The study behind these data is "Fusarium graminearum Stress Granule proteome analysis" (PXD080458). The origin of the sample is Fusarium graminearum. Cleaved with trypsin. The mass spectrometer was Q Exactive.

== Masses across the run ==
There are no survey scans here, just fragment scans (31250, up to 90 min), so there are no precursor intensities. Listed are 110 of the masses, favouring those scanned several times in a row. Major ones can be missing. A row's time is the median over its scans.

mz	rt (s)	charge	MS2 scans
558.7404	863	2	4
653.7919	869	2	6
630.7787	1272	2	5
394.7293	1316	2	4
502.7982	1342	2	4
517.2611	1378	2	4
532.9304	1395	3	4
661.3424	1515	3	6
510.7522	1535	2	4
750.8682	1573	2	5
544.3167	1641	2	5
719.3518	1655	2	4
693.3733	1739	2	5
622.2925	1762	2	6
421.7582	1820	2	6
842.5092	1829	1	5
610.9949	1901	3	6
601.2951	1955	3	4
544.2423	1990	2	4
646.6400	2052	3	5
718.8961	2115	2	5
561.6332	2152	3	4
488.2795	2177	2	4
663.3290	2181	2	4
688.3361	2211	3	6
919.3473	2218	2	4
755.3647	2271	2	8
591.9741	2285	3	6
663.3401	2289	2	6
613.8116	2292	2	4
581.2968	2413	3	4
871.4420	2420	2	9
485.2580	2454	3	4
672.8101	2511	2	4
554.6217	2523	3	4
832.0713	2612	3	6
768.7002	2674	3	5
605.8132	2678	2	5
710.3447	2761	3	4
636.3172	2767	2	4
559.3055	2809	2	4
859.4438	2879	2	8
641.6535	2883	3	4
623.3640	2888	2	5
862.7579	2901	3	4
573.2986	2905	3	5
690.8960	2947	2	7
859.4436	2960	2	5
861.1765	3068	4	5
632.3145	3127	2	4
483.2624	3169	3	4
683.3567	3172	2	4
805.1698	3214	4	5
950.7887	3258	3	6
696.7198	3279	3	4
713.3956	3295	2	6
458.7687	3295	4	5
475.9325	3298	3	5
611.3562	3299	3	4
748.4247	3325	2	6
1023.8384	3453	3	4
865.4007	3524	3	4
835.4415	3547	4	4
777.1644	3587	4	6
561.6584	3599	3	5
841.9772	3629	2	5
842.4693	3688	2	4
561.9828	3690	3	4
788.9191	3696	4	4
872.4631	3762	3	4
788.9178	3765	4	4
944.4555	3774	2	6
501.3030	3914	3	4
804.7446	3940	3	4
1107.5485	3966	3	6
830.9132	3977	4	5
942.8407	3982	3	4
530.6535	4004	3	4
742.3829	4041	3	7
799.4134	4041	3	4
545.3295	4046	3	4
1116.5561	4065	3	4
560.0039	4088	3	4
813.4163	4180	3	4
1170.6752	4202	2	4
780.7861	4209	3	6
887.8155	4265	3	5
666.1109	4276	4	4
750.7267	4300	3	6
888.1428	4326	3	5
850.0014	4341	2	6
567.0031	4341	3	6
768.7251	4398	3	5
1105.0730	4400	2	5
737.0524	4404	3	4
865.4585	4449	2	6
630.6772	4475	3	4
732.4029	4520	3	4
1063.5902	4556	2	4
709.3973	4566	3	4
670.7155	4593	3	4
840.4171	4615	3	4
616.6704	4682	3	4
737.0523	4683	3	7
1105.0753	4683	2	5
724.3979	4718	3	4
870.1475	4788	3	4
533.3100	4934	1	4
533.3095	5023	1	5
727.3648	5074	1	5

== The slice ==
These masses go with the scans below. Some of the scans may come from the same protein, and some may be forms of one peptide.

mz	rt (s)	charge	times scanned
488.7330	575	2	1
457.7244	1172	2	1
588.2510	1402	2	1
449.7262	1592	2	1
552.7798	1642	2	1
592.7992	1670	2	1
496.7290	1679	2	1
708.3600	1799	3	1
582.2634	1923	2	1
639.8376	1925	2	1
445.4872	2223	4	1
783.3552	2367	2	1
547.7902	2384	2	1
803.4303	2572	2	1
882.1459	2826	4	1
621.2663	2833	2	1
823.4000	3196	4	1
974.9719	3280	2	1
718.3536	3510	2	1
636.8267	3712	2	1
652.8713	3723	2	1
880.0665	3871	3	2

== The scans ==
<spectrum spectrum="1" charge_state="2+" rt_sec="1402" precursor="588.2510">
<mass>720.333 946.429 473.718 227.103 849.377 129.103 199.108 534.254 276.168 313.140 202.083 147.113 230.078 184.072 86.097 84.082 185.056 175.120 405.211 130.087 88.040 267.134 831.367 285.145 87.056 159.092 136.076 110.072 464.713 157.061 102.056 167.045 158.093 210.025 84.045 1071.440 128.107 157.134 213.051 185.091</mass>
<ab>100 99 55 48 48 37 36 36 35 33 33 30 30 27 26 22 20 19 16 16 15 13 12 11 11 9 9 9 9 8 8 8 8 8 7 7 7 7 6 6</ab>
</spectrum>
Best candidate: NDPEWEETR
Confidence: 99%
Fragment assignments: {"y5": 720.333, "y7": 946.429, "y7 2+": 473.718, "int(PE)": 227.103, "y6": 849.377, "int(PE-CO)": 199.108, "y4": 534.254, "y2": 276.168, "a2": 202.083, "b2": 230.078, "y1": 175.120, "y3": 405.211, "immonium D": 88.040, "y6-H2O": 831.367, "a1": 87.056, "immonium W": 159.092, "y7-H2O 2+": 464.713, "immonium E": 102.056, "y1-NH3": 158.093, "immonium E-H2O": 84.045, "b2-NH3": 213.051}

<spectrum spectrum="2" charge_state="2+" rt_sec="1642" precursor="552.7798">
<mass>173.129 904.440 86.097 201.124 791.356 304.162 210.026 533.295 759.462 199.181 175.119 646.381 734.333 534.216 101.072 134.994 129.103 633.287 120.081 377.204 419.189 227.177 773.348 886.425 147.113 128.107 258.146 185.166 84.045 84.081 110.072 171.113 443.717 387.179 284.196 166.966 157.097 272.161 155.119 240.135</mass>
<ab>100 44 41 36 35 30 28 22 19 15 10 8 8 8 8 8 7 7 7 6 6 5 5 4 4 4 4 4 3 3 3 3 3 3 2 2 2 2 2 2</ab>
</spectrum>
Best candidate: TVLGTVDDER
Confidence: 99%
Fragment assignments: {"a2": 173.129, "y8": 904.440, "immonium L/I": 86.097, "b2": 201.124, "y7": 791.356, "y2": 304.162, "y1": 175.119, "y6": 734.333, "y4": 534.216, "y5": 633.287, "y3": 419.189, "y7-H2O": 773.348, "y8-H2O": 886.425, "int(GTV)": 258.146, "immonium E-H2O": 84.045, "int(LG)": 171.113, "y8-H2O 2+": 443.717, "y7-H2O 2+": 387.179, "int(LGT)": 272.161, "int(GTV-H2O)": 240.135}

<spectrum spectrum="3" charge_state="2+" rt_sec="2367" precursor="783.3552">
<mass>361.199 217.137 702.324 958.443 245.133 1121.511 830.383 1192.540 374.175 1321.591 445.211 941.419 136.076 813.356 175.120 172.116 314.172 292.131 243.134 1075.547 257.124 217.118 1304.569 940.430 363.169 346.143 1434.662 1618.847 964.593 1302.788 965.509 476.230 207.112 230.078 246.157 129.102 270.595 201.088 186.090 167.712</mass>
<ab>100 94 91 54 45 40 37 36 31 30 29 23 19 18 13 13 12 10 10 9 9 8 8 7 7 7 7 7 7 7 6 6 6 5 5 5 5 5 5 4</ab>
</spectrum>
Best candidate: MLEAYQQPEDWR
Confidence: 99%
Fragment assignments: {"y2": 361.199, "a2": 217.137, "y5": 702.324, "y7": 958.443, "b2": 245.133, "y8": 1121.511, "y6": 830.383, "y9": 1192.540, "b3": 374.175, "y10": 1321.591, "b4": 445.211, "y7-NH3": 941.419, "immonium Y": 136.076, "y6-NH3": 813.356, "y1": 175.120, "int(LEA)": 314.172, "int(YQ)": 292.131, "int(LE)": 243.134, "int(QQ)": 257.124, "y10-NH3": 1304.569, "y7-H2O": 940.430, "int(AYQ)": 363.169, "y11": 1434.662, "y3": 476.230, "int(EA)": 201.088}

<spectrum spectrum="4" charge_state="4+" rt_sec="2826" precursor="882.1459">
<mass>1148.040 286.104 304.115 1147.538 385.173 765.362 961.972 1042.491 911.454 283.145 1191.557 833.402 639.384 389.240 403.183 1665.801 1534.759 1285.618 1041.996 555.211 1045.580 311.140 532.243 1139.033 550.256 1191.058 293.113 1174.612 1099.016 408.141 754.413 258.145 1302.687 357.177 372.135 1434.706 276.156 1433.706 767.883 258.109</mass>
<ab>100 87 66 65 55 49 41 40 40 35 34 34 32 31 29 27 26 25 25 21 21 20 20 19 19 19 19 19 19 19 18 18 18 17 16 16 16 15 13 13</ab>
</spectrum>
Best candidate: SDTVFYEDSTSPNC[Carbamidomethyl]TGVMTMQEYKDHILEK
Confidence: 99%
Fragment assignments: {"y19 2+ iso1": 1148.040, "b3-H2O": 286.104, "b3": 304.115, "y19 2+": 1147.538, "b4-H2O": 385.173, "y19 3+": 765.362, "y16 2+": 961.972, "y17 2+ iso1": 1042.491, "y15 2+": 911.454, "int(FY-CO)": 283.145, "y20 2+ iso1": 1191.557, "y13 2+": 833.402, "y5": 639.384, "y3": 389.240, "b4": 403.183, "y13": 1665.801, "y12": 1534.759, "y17 2+": 1041.996, "int(FYED)": 555.211, "y8": 1045.580, "int(FY)": 311.140, "b5-H2O": 532.243, "y19-NH3 2+": 1139.033, "b5": 550.256, "y20 2+": 1191.058, "int(YE)": 293.113, "y9": 1174.612, "y18 2+": 1099.016, "int(YED)": 408.141, "y6": 754.413, "y2-H2O": 258.145, "y10": 1302.687, "int(PNC[Carbamidomethyl])": 372.135, "y11 iso1": 1434.706, "y2": 276.156, "y11": 1433.706, "y12 2+": 767.883, "int(QE)": 258.109}

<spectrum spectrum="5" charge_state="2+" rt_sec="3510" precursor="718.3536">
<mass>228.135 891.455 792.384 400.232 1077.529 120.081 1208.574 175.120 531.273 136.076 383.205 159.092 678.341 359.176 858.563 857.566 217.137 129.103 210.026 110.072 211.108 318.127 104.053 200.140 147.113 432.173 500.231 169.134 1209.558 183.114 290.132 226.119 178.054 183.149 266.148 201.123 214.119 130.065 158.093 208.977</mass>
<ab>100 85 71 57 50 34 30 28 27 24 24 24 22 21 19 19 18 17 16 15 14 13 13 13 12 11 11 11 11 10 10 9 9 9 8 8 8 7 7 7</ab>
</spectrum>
Best candidate: LNMWVNFMPQR
Confidence: 99%
Fragment assignments: {"b2": 228.135, "y7": 891.455, "y6": 792.384, "y3": 400.232, "y8": 1077.529, "immonium F": 120.081, "y9": 1208.574, "y1": 175.120, "y4": 531.273, "y3-NH3": 383.205, "immonium W": 159.092, "y5": 678.341, "b3": 359.176, "b2-NH3": 211.108, "int(MW)": 318.127, "immonium M": 104.053, "a2": 200.140, "int(NMW)": 432.173, "int(MW-CO)": 290.132, "int(PQ)": 226.119, "int(VN)": 214.119, "y1-NH3": 158.093}

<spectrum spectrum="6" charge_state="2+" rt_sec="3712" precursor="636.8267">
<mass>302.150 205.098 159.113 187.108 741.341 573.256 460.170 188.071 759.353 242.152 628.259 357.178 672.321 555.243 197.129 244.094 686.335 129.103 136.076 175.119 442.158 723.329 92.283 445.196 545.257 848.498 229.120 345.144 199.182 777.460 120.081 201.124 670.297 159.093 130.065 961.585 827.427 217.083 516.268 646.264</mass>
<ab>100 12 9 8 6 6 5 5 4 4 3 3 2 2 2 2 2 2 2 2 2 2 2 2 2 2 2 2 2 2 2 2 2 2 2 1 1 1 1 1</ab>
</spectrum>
Best candidate: SVIDTDGALVPW
Confidence: 90%
Fragment assignments: {"y2": 302.150, "y1": 205.098, "a2": 159.113, "b2": 187.108, "b8-H2O": 741.341, "b8": 759.353, "int(DGAL)": 357.178, "int(VP)": 197.129, "int(DGA)": 244.094, "int(IDTD)": 445.196, "int(ID)": 229.120, "int(TDGA)": 345.144, "int(ID-CO)": 201.124, "immonium W": 159.093, "int(DT)": 217.083, "b5": 516.268}
Further peaks fit a co-eluting peptide: GIAALAYNVLLR [z=2] - y1 175.119, b3 242.152, y6 777.460, y7 848.498, y8 961.585

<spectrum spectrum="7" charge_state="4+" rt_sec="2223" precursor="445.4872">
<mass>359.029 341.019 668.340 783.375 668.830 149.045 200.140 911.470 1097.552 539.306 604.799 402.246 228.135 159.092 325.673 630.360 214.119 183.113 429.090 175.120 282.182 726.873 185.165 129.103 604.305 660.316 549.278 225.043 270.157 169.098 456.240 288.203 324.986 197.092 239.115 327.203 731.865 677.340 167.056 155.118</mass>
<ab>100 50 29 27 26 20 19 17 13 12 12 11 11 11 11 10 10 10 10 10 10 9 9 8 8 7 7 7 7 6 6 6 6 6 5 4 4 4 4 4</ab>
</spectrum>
Best candidate: VNLVQQWKDEHNLR
Confidence: 99%
Fragment assignments: {"y6": 783.375, "y10-NH3 2+": 668.830, "int(NL-CO)": 200.140, "y7": 911.470, "y8": 1097.552, "y4": 539.306, "y9-NH3 2+": 604.799, "y3": 402.246, "int(NL)": 228.135, "immonium W": 159.092, "y5-H2O 2+": 325.673, "b2": 214.119, "y1": 175.120, "y11 2+": 726.873, "y9-H2O 2+": 604.305, "y8 2+": 549.278, "y4 2+": 270.157, "y7 2+": 456.240, "y2": 288.203, "b2-NH3": 197.092, "b3": 327.203, "y10 2+": 677.340}

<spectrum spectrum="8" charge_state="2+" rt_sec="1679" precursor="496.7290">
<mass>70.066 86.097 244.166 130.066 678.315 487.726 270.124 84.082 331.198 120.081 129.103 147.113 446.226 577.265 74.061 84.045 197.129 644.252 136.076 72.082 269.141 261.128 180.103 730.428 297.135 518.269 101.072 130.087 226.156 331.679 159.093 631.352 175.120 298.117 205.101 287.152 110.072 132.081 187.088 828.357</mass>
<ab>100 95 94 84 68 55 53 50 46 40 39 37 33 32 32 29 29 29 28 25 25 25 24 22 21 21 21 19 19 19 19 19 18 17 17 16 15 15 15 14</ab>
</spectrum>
Best candidate: QWTMDSPK
Confidence: 99%
Fragment assignments: {"immonium P": 70.066, "y2": 244.166, "y6": 678.315, "precursor-H2O 2+": 487.726, "immonium K-NH3": 84.082, "y3": 331.198, "y1-H2O": 129.103, "y1": 147.113, "y4": 446.226, "y5": 577.265, "immonium T": 74.061, "immonium Q-NH3": 84.045, "b5-H2O": 644.252, "b2-H2O": 297.135, "a1": 101.072, "y1-NH3": 130.087, "y2-H2O": 226.156, "immonium W": 159.093, "b2-NH3": 298.117, "a2": 287.152}

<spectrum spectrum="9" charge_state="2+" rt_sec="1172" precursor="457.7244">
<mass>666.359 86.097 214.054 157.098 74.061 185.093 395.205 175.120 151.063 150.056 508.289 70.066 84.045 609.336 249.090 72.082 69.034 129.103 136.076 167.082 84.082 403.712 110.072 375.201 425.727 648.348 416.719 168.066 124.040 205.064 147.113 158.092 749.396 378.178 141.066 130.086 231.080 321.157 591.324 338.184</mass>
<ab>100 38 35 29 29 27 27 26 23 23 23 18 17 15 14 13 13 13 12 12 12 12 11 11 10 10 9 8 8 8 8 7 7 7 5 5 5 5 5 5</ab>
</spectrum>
Best candidate: TM[Oxidation]GTLGYR
Confidence: 99%
Fragment assignments: {"y6": 666.359, "immonium L/I": 86.097, "a1": 74.061, "b2-CH4SO": 185.093, "y3": 395.205, "y1": 175.120, "y4": 508.289, "y5": 609.336, "b2": 249.090, "immonium Y": 136.076, "precursor-CH4SO 2+": 425.727, "y6-H2O": 648.348, "int(M[Oxidation]G)": 205.064, "y1-NH3": 158.092, "y7-CH4SO": 749.396, "y3-NH3": 378.178, "b2-H2O": 231.080, "y2-NH3": 321.157, "y5-H2O": 591.324, "y2": 338.184}

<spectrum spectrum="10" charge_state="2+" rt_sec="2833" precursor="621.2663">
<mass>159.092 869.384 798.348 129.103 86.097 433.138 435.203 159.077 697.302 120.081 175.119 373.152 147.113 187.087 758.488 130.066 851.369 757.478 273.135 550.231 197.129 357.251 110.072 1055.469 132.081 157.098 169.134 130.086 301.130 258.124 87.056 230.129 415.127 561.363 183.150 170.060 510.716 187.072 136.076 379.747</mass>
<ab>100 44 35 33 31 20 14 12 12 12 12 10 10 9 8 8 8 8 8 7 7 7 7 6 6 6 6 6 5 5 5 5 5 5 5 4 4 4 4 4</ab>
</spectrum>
Best candidate: DAWATFDMER
Confidence: 99%
Fragment assignments: {"immonium W": 159.092, "y7": 869.384, "y6": 798.348, "y3": 435.203, "a2": 159.077, "y5": 697.302, "immonium F": 120.081, "y1": 175.119, "b3": 373.152, "y7-H2O": 851.369, "y4": 550.231, "y8": 1055.469, "int(AW)": 258.124, "int(AW-CO)": 230.129, "b2": 187.072}

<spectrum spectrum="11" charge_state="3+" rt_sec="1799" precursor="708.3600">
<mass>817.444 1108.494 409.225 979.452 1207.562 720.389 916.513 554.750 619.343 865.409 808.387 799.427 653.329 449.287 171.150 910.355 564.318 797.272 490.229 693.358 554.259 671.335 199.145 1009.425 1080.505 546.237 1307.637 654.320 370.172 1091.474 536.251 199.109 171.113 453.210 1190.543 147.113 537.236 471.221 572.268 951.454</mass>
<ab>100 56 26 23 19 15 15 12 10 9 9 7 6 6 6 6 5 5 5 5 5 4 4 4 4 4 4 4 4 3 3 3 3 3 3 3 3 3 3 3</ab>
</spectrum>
Best candidate: VVIHDEDGNEVVPTGNTTVK
Confidence: 99%
Fragment assignments: {"y8": 817.444, "b10": 1108.494, "y8 2+": 409.225, "b9": 979.452, "b11": 1207.562, "y7": 720.389, "y9": 916.513, "b10 2+": 554.750, "y6": 619.343, "b8": 865.409, "b7": 808.387, "y8-H2O": 799.427, "b4": 449.287, "a2": 171.150, "b5": 564.318, "b9 2+": 490.229, "b6": 693.358, "b2": 199.145, "a10": 1080.505, "b10-NH3 2+": 546.237, "int(PTGN)": 370.172, "b10-NH3": 1091.474, "int(PT)": 199.109, "int(PT-CO)": 171.113, "b11-NH3": 1190.543, "y1": 147.113, "int(PTGNT)": 471.221, "int(PTGNTT)": 572.268, "a9": 951.454}

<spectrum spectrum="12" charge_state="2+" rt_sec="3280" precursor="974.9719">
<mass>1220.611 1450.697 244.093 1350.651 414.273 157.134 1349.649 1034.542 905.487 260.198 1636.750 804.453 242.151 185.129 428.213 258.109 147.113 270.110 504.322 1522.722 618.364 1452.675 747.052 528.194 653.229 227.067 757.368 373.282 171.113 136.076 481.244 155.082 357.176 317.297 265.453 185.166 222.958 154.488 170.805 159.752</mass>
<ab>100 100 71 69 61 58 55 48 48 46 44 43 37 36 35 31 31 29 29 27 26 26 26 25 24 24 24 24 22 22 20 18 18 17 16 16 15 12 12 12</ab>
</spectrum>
Best candidate: ALQDATEGEETWNMILK
Confidence: 99%
Fragment assignments: {"y10": 1220.611, "y12": 1450.697, "int(QD)": 244.093, "y11 iso1": 1350.651, "a2": 157.134, "y11": 1349.649, "y8": 1034.542, "y7": 905.487, "y2": 260.198, "y14": 1636.750, "y6": 804.453, "int(LQ)": 242.151, "b2": 185.129, "b4": 428.213, "y1": 147.113, "y4": 504.322, "y5": 618.364, "y3": 373.282, "b5-H2O": 481.244, "int(LQD)": 357.176}

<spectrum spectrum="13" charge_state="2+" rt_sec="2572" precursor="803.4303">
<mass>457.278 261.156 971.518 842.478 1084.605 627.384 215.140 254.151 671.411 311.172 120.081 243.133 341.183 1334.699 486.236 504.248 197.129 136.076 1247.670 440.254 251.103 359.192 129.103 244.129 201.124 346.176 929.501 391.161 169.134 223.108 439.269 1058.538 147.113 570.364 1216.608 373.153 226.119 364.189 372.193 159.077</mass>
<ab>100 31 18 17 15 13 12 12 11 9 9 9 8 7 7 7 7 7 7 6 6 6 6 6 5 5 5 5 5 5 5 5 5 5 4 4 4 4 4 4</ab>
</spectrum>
Best candidate: GTISYLESQGLPVNK
Confidence: 99%
Fragment assignments: {"y4": 457.278, "y2": 261.156, "y9": 971.518, "y8": 842.478, "y10": 1084.605, "y6": 627.384, "int(TI)": 215.140, "b3-H2O": 254.151, "int(PVN)": 311.172, "int(LE)": 243.133, "b4-H2O": 341.183, "y12": 1334.699, "b5-H2O": 504.248, "int(PV)": 197.129, "immonium Y": 136.076, "y11": 1247.670, "y4-NH3": 440.254, "int(SY)": 251.103, "b4": 359.192, "y1-H2O": 129.103, "y2-NH3": 244.129, "int(IS)": 201.124, "int(ISY-H2O)": 346.176, "int(PV-CO)": 169.134, "int(SY-CO)": 223.108, "y4-H2O": 439.269, "y1": 147.113, "y5": 570.364, "int(ISY)": 364.189, "b2": 159.077}

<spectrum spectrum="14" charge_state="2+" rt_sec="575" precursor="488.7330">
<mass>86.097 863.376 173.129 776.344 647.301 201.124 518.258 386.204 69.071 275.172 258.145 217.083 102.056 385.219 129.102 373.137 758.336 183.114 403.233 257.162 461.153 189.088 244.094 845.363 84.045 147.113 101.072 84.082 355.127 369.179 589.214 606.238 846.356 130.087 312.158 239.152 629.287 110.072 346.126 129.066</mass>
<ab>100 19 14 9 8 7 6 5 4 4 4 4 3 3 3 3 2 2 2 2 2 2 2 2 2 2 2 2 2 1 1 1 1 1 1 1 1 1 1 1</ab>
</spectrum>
Best candidate: ISEEDQQK
Confidence: 99%
Fragment assignments: {"immonium L/I": 86.097, "y7": 863.376, "a2": 173.129, "y6": 776.344, "y5": 647.301, "b2": 201.124, "y4": 518.258, "y3-NH3": 386.204, "y2": 275.172, "y2-NH3": 258.145, "int(SE)": 217.083, "immonium E": 102.056, "y3-H2O": 385.219, "y1-H2O": 129.102, "int(EDQ)": 373.137, "y6-H2O": 758.336, "b2-H2O": 183.114, "y3": 403.233, "y2-H2O": 257.162, "int(SEED)": 461.153, "int(SE-CO)": 189.088, "int(DQ)": 244.094, "y7-H2O": 845.363, "immonium E-H2O": 84.045, "y1": 147.113, "immonium Q": 101.072, "immonium K-NH3": 84.082, "int(EDQ-H2O)": 355.127, "y7-NH3": 846.356, "y1-NH3": 130.087, "b3-H2O": 312.158, "y5-H2O": 629.287, "int(SEE)": 346.126}

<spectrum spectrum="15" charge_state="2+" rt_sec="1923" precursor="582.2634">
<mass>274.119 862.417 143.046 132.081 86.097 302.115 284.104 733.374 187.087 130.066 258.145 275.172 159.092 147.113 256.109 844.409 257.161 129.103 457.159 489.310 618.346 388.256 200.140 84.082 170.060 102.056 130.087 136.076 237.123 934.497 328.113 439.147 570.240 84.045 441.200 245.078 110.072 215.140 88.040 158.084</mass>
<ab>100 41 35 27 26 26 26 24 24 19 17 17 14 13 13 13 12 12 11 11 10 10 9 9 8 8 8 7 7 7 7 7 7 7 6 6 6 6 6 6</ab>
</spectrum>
Best candidate: DWEDETLQK
Confidence: 99%
Fragment assignments: {"a2": 274.119, "y7": 862.417, "immonium L/I": 86.097, "b2": 302.115, "b2-H2O": 284.104, "y6": 733.374, "y2-NH3": 258.145, "y2": 275.172, "immonium W": 159.092, "y1": 147.113, "y7-H2O": 844.409, "y2-H2O": 257.161, "y1-H2O": 129.103, "y5": 618.346, "y3": 388.256, "immonium K-NH3": 84.082, "immonium E": 102.056, "y1-NH3": 130.087, "immonium E-H2O": 84.045, "int(ED)": 245.078, "int(TL)": 215.140, "a1": 88.040}

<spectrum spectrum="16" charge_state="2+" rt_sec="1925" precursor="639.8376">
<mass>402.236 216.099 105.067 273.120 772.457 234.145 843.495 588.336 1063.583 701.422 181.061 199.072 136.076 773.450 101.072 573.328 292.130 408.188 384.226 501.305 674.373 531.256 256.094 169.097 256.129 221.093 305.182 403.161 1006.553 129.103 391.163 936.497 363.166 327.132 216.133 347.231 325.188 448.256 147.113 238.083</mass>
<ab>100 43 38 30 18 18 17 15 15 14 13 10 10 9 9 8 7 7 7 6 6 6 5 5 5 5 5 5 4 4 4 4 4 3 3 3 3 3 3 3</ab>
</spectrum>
Best candidate: SQGYAALSVPASK
Confidence: 99%
Fragment assignments: {"y4": 402.236, "b2": 216.099, "b3": 273.120, "y8": 772.457, "y2": 234.145, "y9": 843.495, "y6": 588.336, "y11": 1063.583, "y7": 701.422, "b2-NH3": 199.072, "immonium Y": 136.076, "immonium Q": 101.072, "int(GYA)": 292.130, "y4-H2O": 384.226, "y5": 501.305, "b3-NH3": 256.094, "int(PA)": 169.097, "int(PAS)": 256.129, "int(GY)": 221.093, "y3": 305.182, "y10": 1006.553, "y1-H2O": 129.103, "int(GYAA)": 363.166, "y2-H2O": 216.133, "y1": 147.113}

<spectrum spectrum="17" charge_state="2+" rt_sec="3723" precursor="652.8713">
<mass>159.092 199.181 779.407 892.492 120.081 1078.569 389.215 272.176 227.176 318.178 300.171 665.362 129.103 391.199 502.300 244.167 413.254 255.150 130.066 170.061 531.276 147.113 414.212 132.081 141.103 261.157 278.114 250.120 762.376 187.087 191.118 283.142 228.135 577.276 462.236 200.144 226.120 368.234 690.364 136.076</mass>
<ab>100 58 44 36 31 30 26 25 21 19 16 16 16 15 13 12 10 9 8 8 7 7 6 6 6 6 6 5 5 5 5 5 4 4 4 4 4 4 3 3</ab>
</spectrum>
Best candidate: LLWLNYLAGNK
Confidence: 99%
Fragment assignments: {"immonium W": 159.092, "a2": 199.181, "y7": 779.407, "y8": 892.492, "y9": 1078.569, "y4": 389.215, "int(LW-CO)": 272.176, "b2": 227.176, "y3": 318.178, "int(LW)": 300.171, "y6": 665.362, "y1-H2O": 129.103, "int(LNY)": 391.199, "y5": 502.300, "b3": 413.254, "y9-NH3 2+": 531.276, "y1": 147.113, "int(WLN)": 414.212, "y2": 261.157, "int(NY)": 278.114, "int(NY-CO)": 250.120, "y7-NH3": 762.376, "int(LN)": 228.135, "int(WLNY)": 577.276, "int(NYLA)": 462.236, "immonium Y": 136.076}

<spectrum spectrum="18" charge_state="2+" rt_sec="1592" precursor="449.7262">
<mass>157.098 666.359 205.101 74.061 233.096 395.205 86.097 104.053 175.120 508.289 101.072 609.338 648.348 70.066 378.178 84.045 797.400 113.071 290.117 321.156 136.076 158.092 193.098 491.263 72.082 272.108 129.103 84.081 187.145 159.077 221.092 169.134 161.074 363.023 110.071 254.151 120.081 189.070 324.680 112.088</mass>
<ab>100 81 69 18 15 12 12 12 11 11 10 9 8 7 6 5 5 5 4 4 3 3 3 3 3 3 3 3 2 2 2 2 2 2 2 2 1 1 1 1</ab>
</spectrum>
Relative to scan 9, the neutral mass is about 16.00 Da lighter. The peaks in common include scan 9's y1, y3, y4, y5 and y6. Shifted by that mass: scan 9's b2 to 233.096.
Best candidate: TMGTLGYR
Confidence: 99%
Fragment assignments: {"y6": 666.359, "a2": 205.101, "a1": 74.061, "b2": 233.096, "y3": 395.205, "immonium L/I": 86.097, "immonium M": 104.053, "y1": 175.120, "y4": 508.289, "y5": 609.338, "y6-H2O": 648.348, "y3-NH3": 378.178, "y7": 797.400, "b3": 290.117, "y2-NH3": 321.156, "immonium Y": 136.076, "y1-NH3": 158.092, "int(GY-CO)": 193.098, "y4-NH3": 491.263, "b3-H2O": 272.108, "int(GT)": 159.077, "int(GY)": 221.092, "int(MG-CO)": 161.074, "int(MG)": 189.070, "y6-H2O 2+": 324.680, "immonium R-NH3": 112.088}

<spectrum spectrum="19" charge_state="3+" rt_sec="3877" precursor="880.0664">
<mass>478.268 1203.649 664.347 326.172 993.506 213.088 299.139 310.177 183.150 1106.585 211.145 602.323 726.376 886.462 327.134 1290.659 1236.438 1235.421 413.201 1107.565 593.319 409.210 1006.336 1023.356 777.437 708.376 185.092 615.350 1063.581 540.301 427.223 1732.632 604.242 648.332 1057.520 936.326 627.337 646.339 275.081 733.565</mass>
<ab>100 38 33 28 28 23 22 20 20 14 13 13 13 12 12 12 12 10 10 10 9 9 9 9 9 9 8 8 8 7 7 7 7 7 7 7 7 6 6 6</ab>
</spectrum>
Best candidate: YYYNC[Carbamidomethyl]GDSPDLSPLDTLWPAYK
Confidence: 99%
Fragment assignments: {"y4": 478.268, "y10": 1203.649, "y5": 664.347, "int(PDL)": 326.172, "y8": 993.506, "int(PD)": 213.088, "a2": 299.139, "y2": 310.177, "int(PL-CO)": 183.150, "y9": 1106.585, "int(PL)": 211.145, "y10 2+": 602.323, "b2": 327.134, "y11": 1290.659, "b10": 1235.421, "int(SPDL)": 413.201, "y10-H2O 2+": 593.319, "b8-NH3": 1006.336, "b8": 1023.356, "y6": 777.437, "int(SP)": 185.092, "int(PLDTL)": 540.301, "int(PLDT)": 427.223, "b4": 604.242, "b7": 936.326, "int(NC[Carbamidomethyl])": 275.081}

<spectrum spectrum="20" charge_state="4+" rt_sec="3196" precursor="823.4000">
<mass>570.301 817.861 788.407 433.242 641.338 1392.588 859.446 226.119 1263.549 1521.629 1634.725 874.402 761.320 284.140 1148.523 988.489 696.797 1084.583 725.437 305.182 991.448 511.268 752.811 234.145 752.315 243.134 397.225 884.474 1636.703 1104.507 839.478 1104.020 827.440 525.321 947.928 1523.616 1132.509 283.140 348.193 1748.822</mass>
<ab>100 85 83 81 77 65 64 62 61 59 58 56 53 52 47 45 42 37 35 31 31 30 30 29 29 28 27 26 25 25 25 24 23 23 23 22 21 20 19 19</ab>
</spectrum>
Best candidate: TVKPWLNSTGPQSFILEEDC[Carbamidomethyl]EAFAHGAASK
Confidence: 99%
Fragment assignments: {"y6": 570.301, "y15 2+": 817.861, "y8": 788.407, "y5": 433.242, "y7": 641.338, "y13": 1392.588, "y9": 859.446, "int(PQ)": 226.119, "y12": 1263.549, "y14": 1521.629, "y15": 1634.725, "y16 2+": 874.402, "y14 2+": 761.320, "int(PW)": 284.140, "y11": 1148.523, "y10": 988.489, "y13 2+": 696.797, "b10": 1084.583, "b6": 725.437, "y3": 305.182, "y18 2+": 991.448, "int(PWLN)": 511.268, "y14-NH3 2+": 752.811, "y2": 234.145, "y14-H2O 2+": 752.315, "int(LE)": 243.134, "int(PWL)": 397.225, "b7": 839.478, "y20 2+": 1104.020, "int(KPWL)": 525.321, "y17 2+": 947.928, "int(GPQ)": 283.140, "int(SFI)": 348.193}

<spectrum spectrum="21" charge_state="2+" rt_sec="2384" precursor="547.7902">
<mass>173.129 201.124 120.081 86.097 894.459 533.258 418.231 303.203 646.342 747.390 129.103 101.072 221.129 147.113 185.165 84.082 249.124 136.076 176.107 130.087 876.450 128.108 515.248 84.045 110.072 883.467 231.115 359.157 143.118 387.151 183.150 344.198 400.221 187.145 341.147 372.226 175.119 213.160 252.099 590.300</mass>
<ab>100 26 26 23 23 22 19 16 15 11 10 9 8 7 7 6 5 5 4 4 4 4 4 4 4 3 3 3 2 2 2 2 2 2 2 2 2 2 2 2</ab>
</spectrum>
Best candidate: none found

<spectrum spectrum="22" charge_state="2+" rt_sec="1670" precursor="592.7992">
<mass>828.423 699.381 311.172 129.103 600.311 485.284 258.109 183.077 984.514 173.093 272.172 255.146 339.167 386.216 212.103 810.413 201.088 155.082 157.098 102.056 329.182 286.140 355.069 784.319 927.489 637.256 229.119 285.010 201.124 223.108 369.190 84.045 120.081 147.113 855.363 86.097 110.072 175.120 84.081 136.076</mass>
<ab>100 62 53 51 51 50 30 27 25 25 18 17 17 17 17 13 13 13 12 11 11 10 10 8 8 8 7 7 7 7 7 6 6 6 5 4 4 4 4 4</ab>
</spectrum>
Best candidate: EAGVEVDVNPR
Confidence: 99%
Fragment assignments: {"y7": 828.423, "y6": 699.381, "int(VNP)": 311.172, "int(GV-CO)": 129.103, "y5": 600.311, "y4": 485.284, "b3": 258.109, "b2-H2O": 183.077, "y9": 984.514, "a2": 173.093, "y2": 272.172, "y2-NH3": 255.146, "b4-H2O": 339.167, "y3": 386.216, "int(NP)": 212.103, "y7-H2O": 810.413, "b2": 201.088, "int(GV)": 157.098, "a1": 102.056, "int(GVE)": 286.140, "y8": 927.489, "int(VE)": 229.119, "int(VE-CO)": 201.124, "y3-NH3": 369.190, "immonium E-H2O": 84.045, "y1": 175.120}

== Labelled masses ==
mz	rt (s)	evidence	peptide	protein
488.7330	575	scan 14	ISEEDQQK	Chromosome 3, complete genome (I1RP30)
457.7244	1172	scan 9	TM[Oxidation]GTLGYR	Chromosome 3, complete genome (I1RP30)
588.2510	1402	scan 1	NDPEWEETR	Chromosome 3, complete genome (I1RP30)
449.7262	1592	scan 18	TMGTLGYR	Chromosome 3, complete genome (I1RP30)
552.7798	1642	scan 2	TVLGTVDDER	Chalcone isomerase domain-containing protein (A0A2H3H8F1)
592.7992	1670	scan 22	EAGVEVDVNPR	Chromosome 3, complete genome (I1RP30)
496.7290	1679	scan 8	QWTMDSPK	Chromosome 3, complete genome (I1RP30)
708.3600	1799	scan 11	VVIHDEDGNEVVPTGNTTVK	Chalcone isomerase domain-containing protein (A0A2H3H8F1)
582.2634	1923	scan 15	DWEDETLQK	Chromosome 3, complete genome (I1RP30)
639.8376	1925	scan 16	SQGYAALSVPASK	Chromosome 3, complete genome (I1RP30)
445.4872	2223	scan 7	VNLVQQWKDEHNLR	Chromosome 3, complete genome (I1RP30)
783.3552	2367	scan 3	MLEAYQQPEDWR	Chromosome 3, complete genome (I1RP30)
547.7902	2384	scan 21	unknown	-
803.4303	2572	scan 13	GTISYLESQGLPVNK	Chromosome 3, complete genome (I1RP30)
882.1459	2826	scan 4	SDTVFYEDSTSPNC[Carbamidomethyl]TGVMTMQEYKDHILEK	Chromosome 3, complete genome (I1RP30)
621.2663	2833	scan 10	DAWATFDMER	Chromosome 3, complete genome (I1RP30)
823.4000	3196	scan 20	TVKPWLNSTGPQSFILEEDC[Carbamidomethyl]EAFAHGAASK	Chromosome 3, complete genome (I1RP30)
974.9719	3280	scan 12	ALQDATEGEETWNMILK	Chalcone isomerase domain-containing protein (A0A2H3H8F1)
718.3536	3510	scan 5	LNMWVNFMPQR	Chromosome 3, complete genome (I1RP30)
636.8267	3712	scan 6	SVIDTDGALVPW	Chromosome 3, complete genome (I1RP30)
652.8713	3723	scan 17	LLWLNYLAGNK	Chalcone isomerase domain-containing protein (A0A2H3H8F1)
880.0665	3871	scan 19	YYYNC[Carbamidomethyl]GDSPDLSPLDTLWPAYK	Chromosome 3, complete genome (I1RP30)

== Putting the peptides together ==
- Scans 1, 3, 4, 5, 6, 7, 8, 9, 10, 13, 14, 15, 16, 18, 19, 20 and 22: 16 peptides of Chromosome 3, complete genome (FG05781.1, I1RP30, Gibberella zeae). These scans cover residues 18-32, 44-56, 58-66, 72-79, 102-112, 117-124, 149-160, 219-331, 335-355 and 358-369 of its 369 residues.
- Scans 2, 11, 12 and 17: 4 peptides of Chalcone isomerase domain-containing protein (FUG_LOCUS511776, A0A2H3H8F1, Gibberella zeae). These scans cover residues 115-134, 225-241, 332-341 and 345-355 of its 385 residues.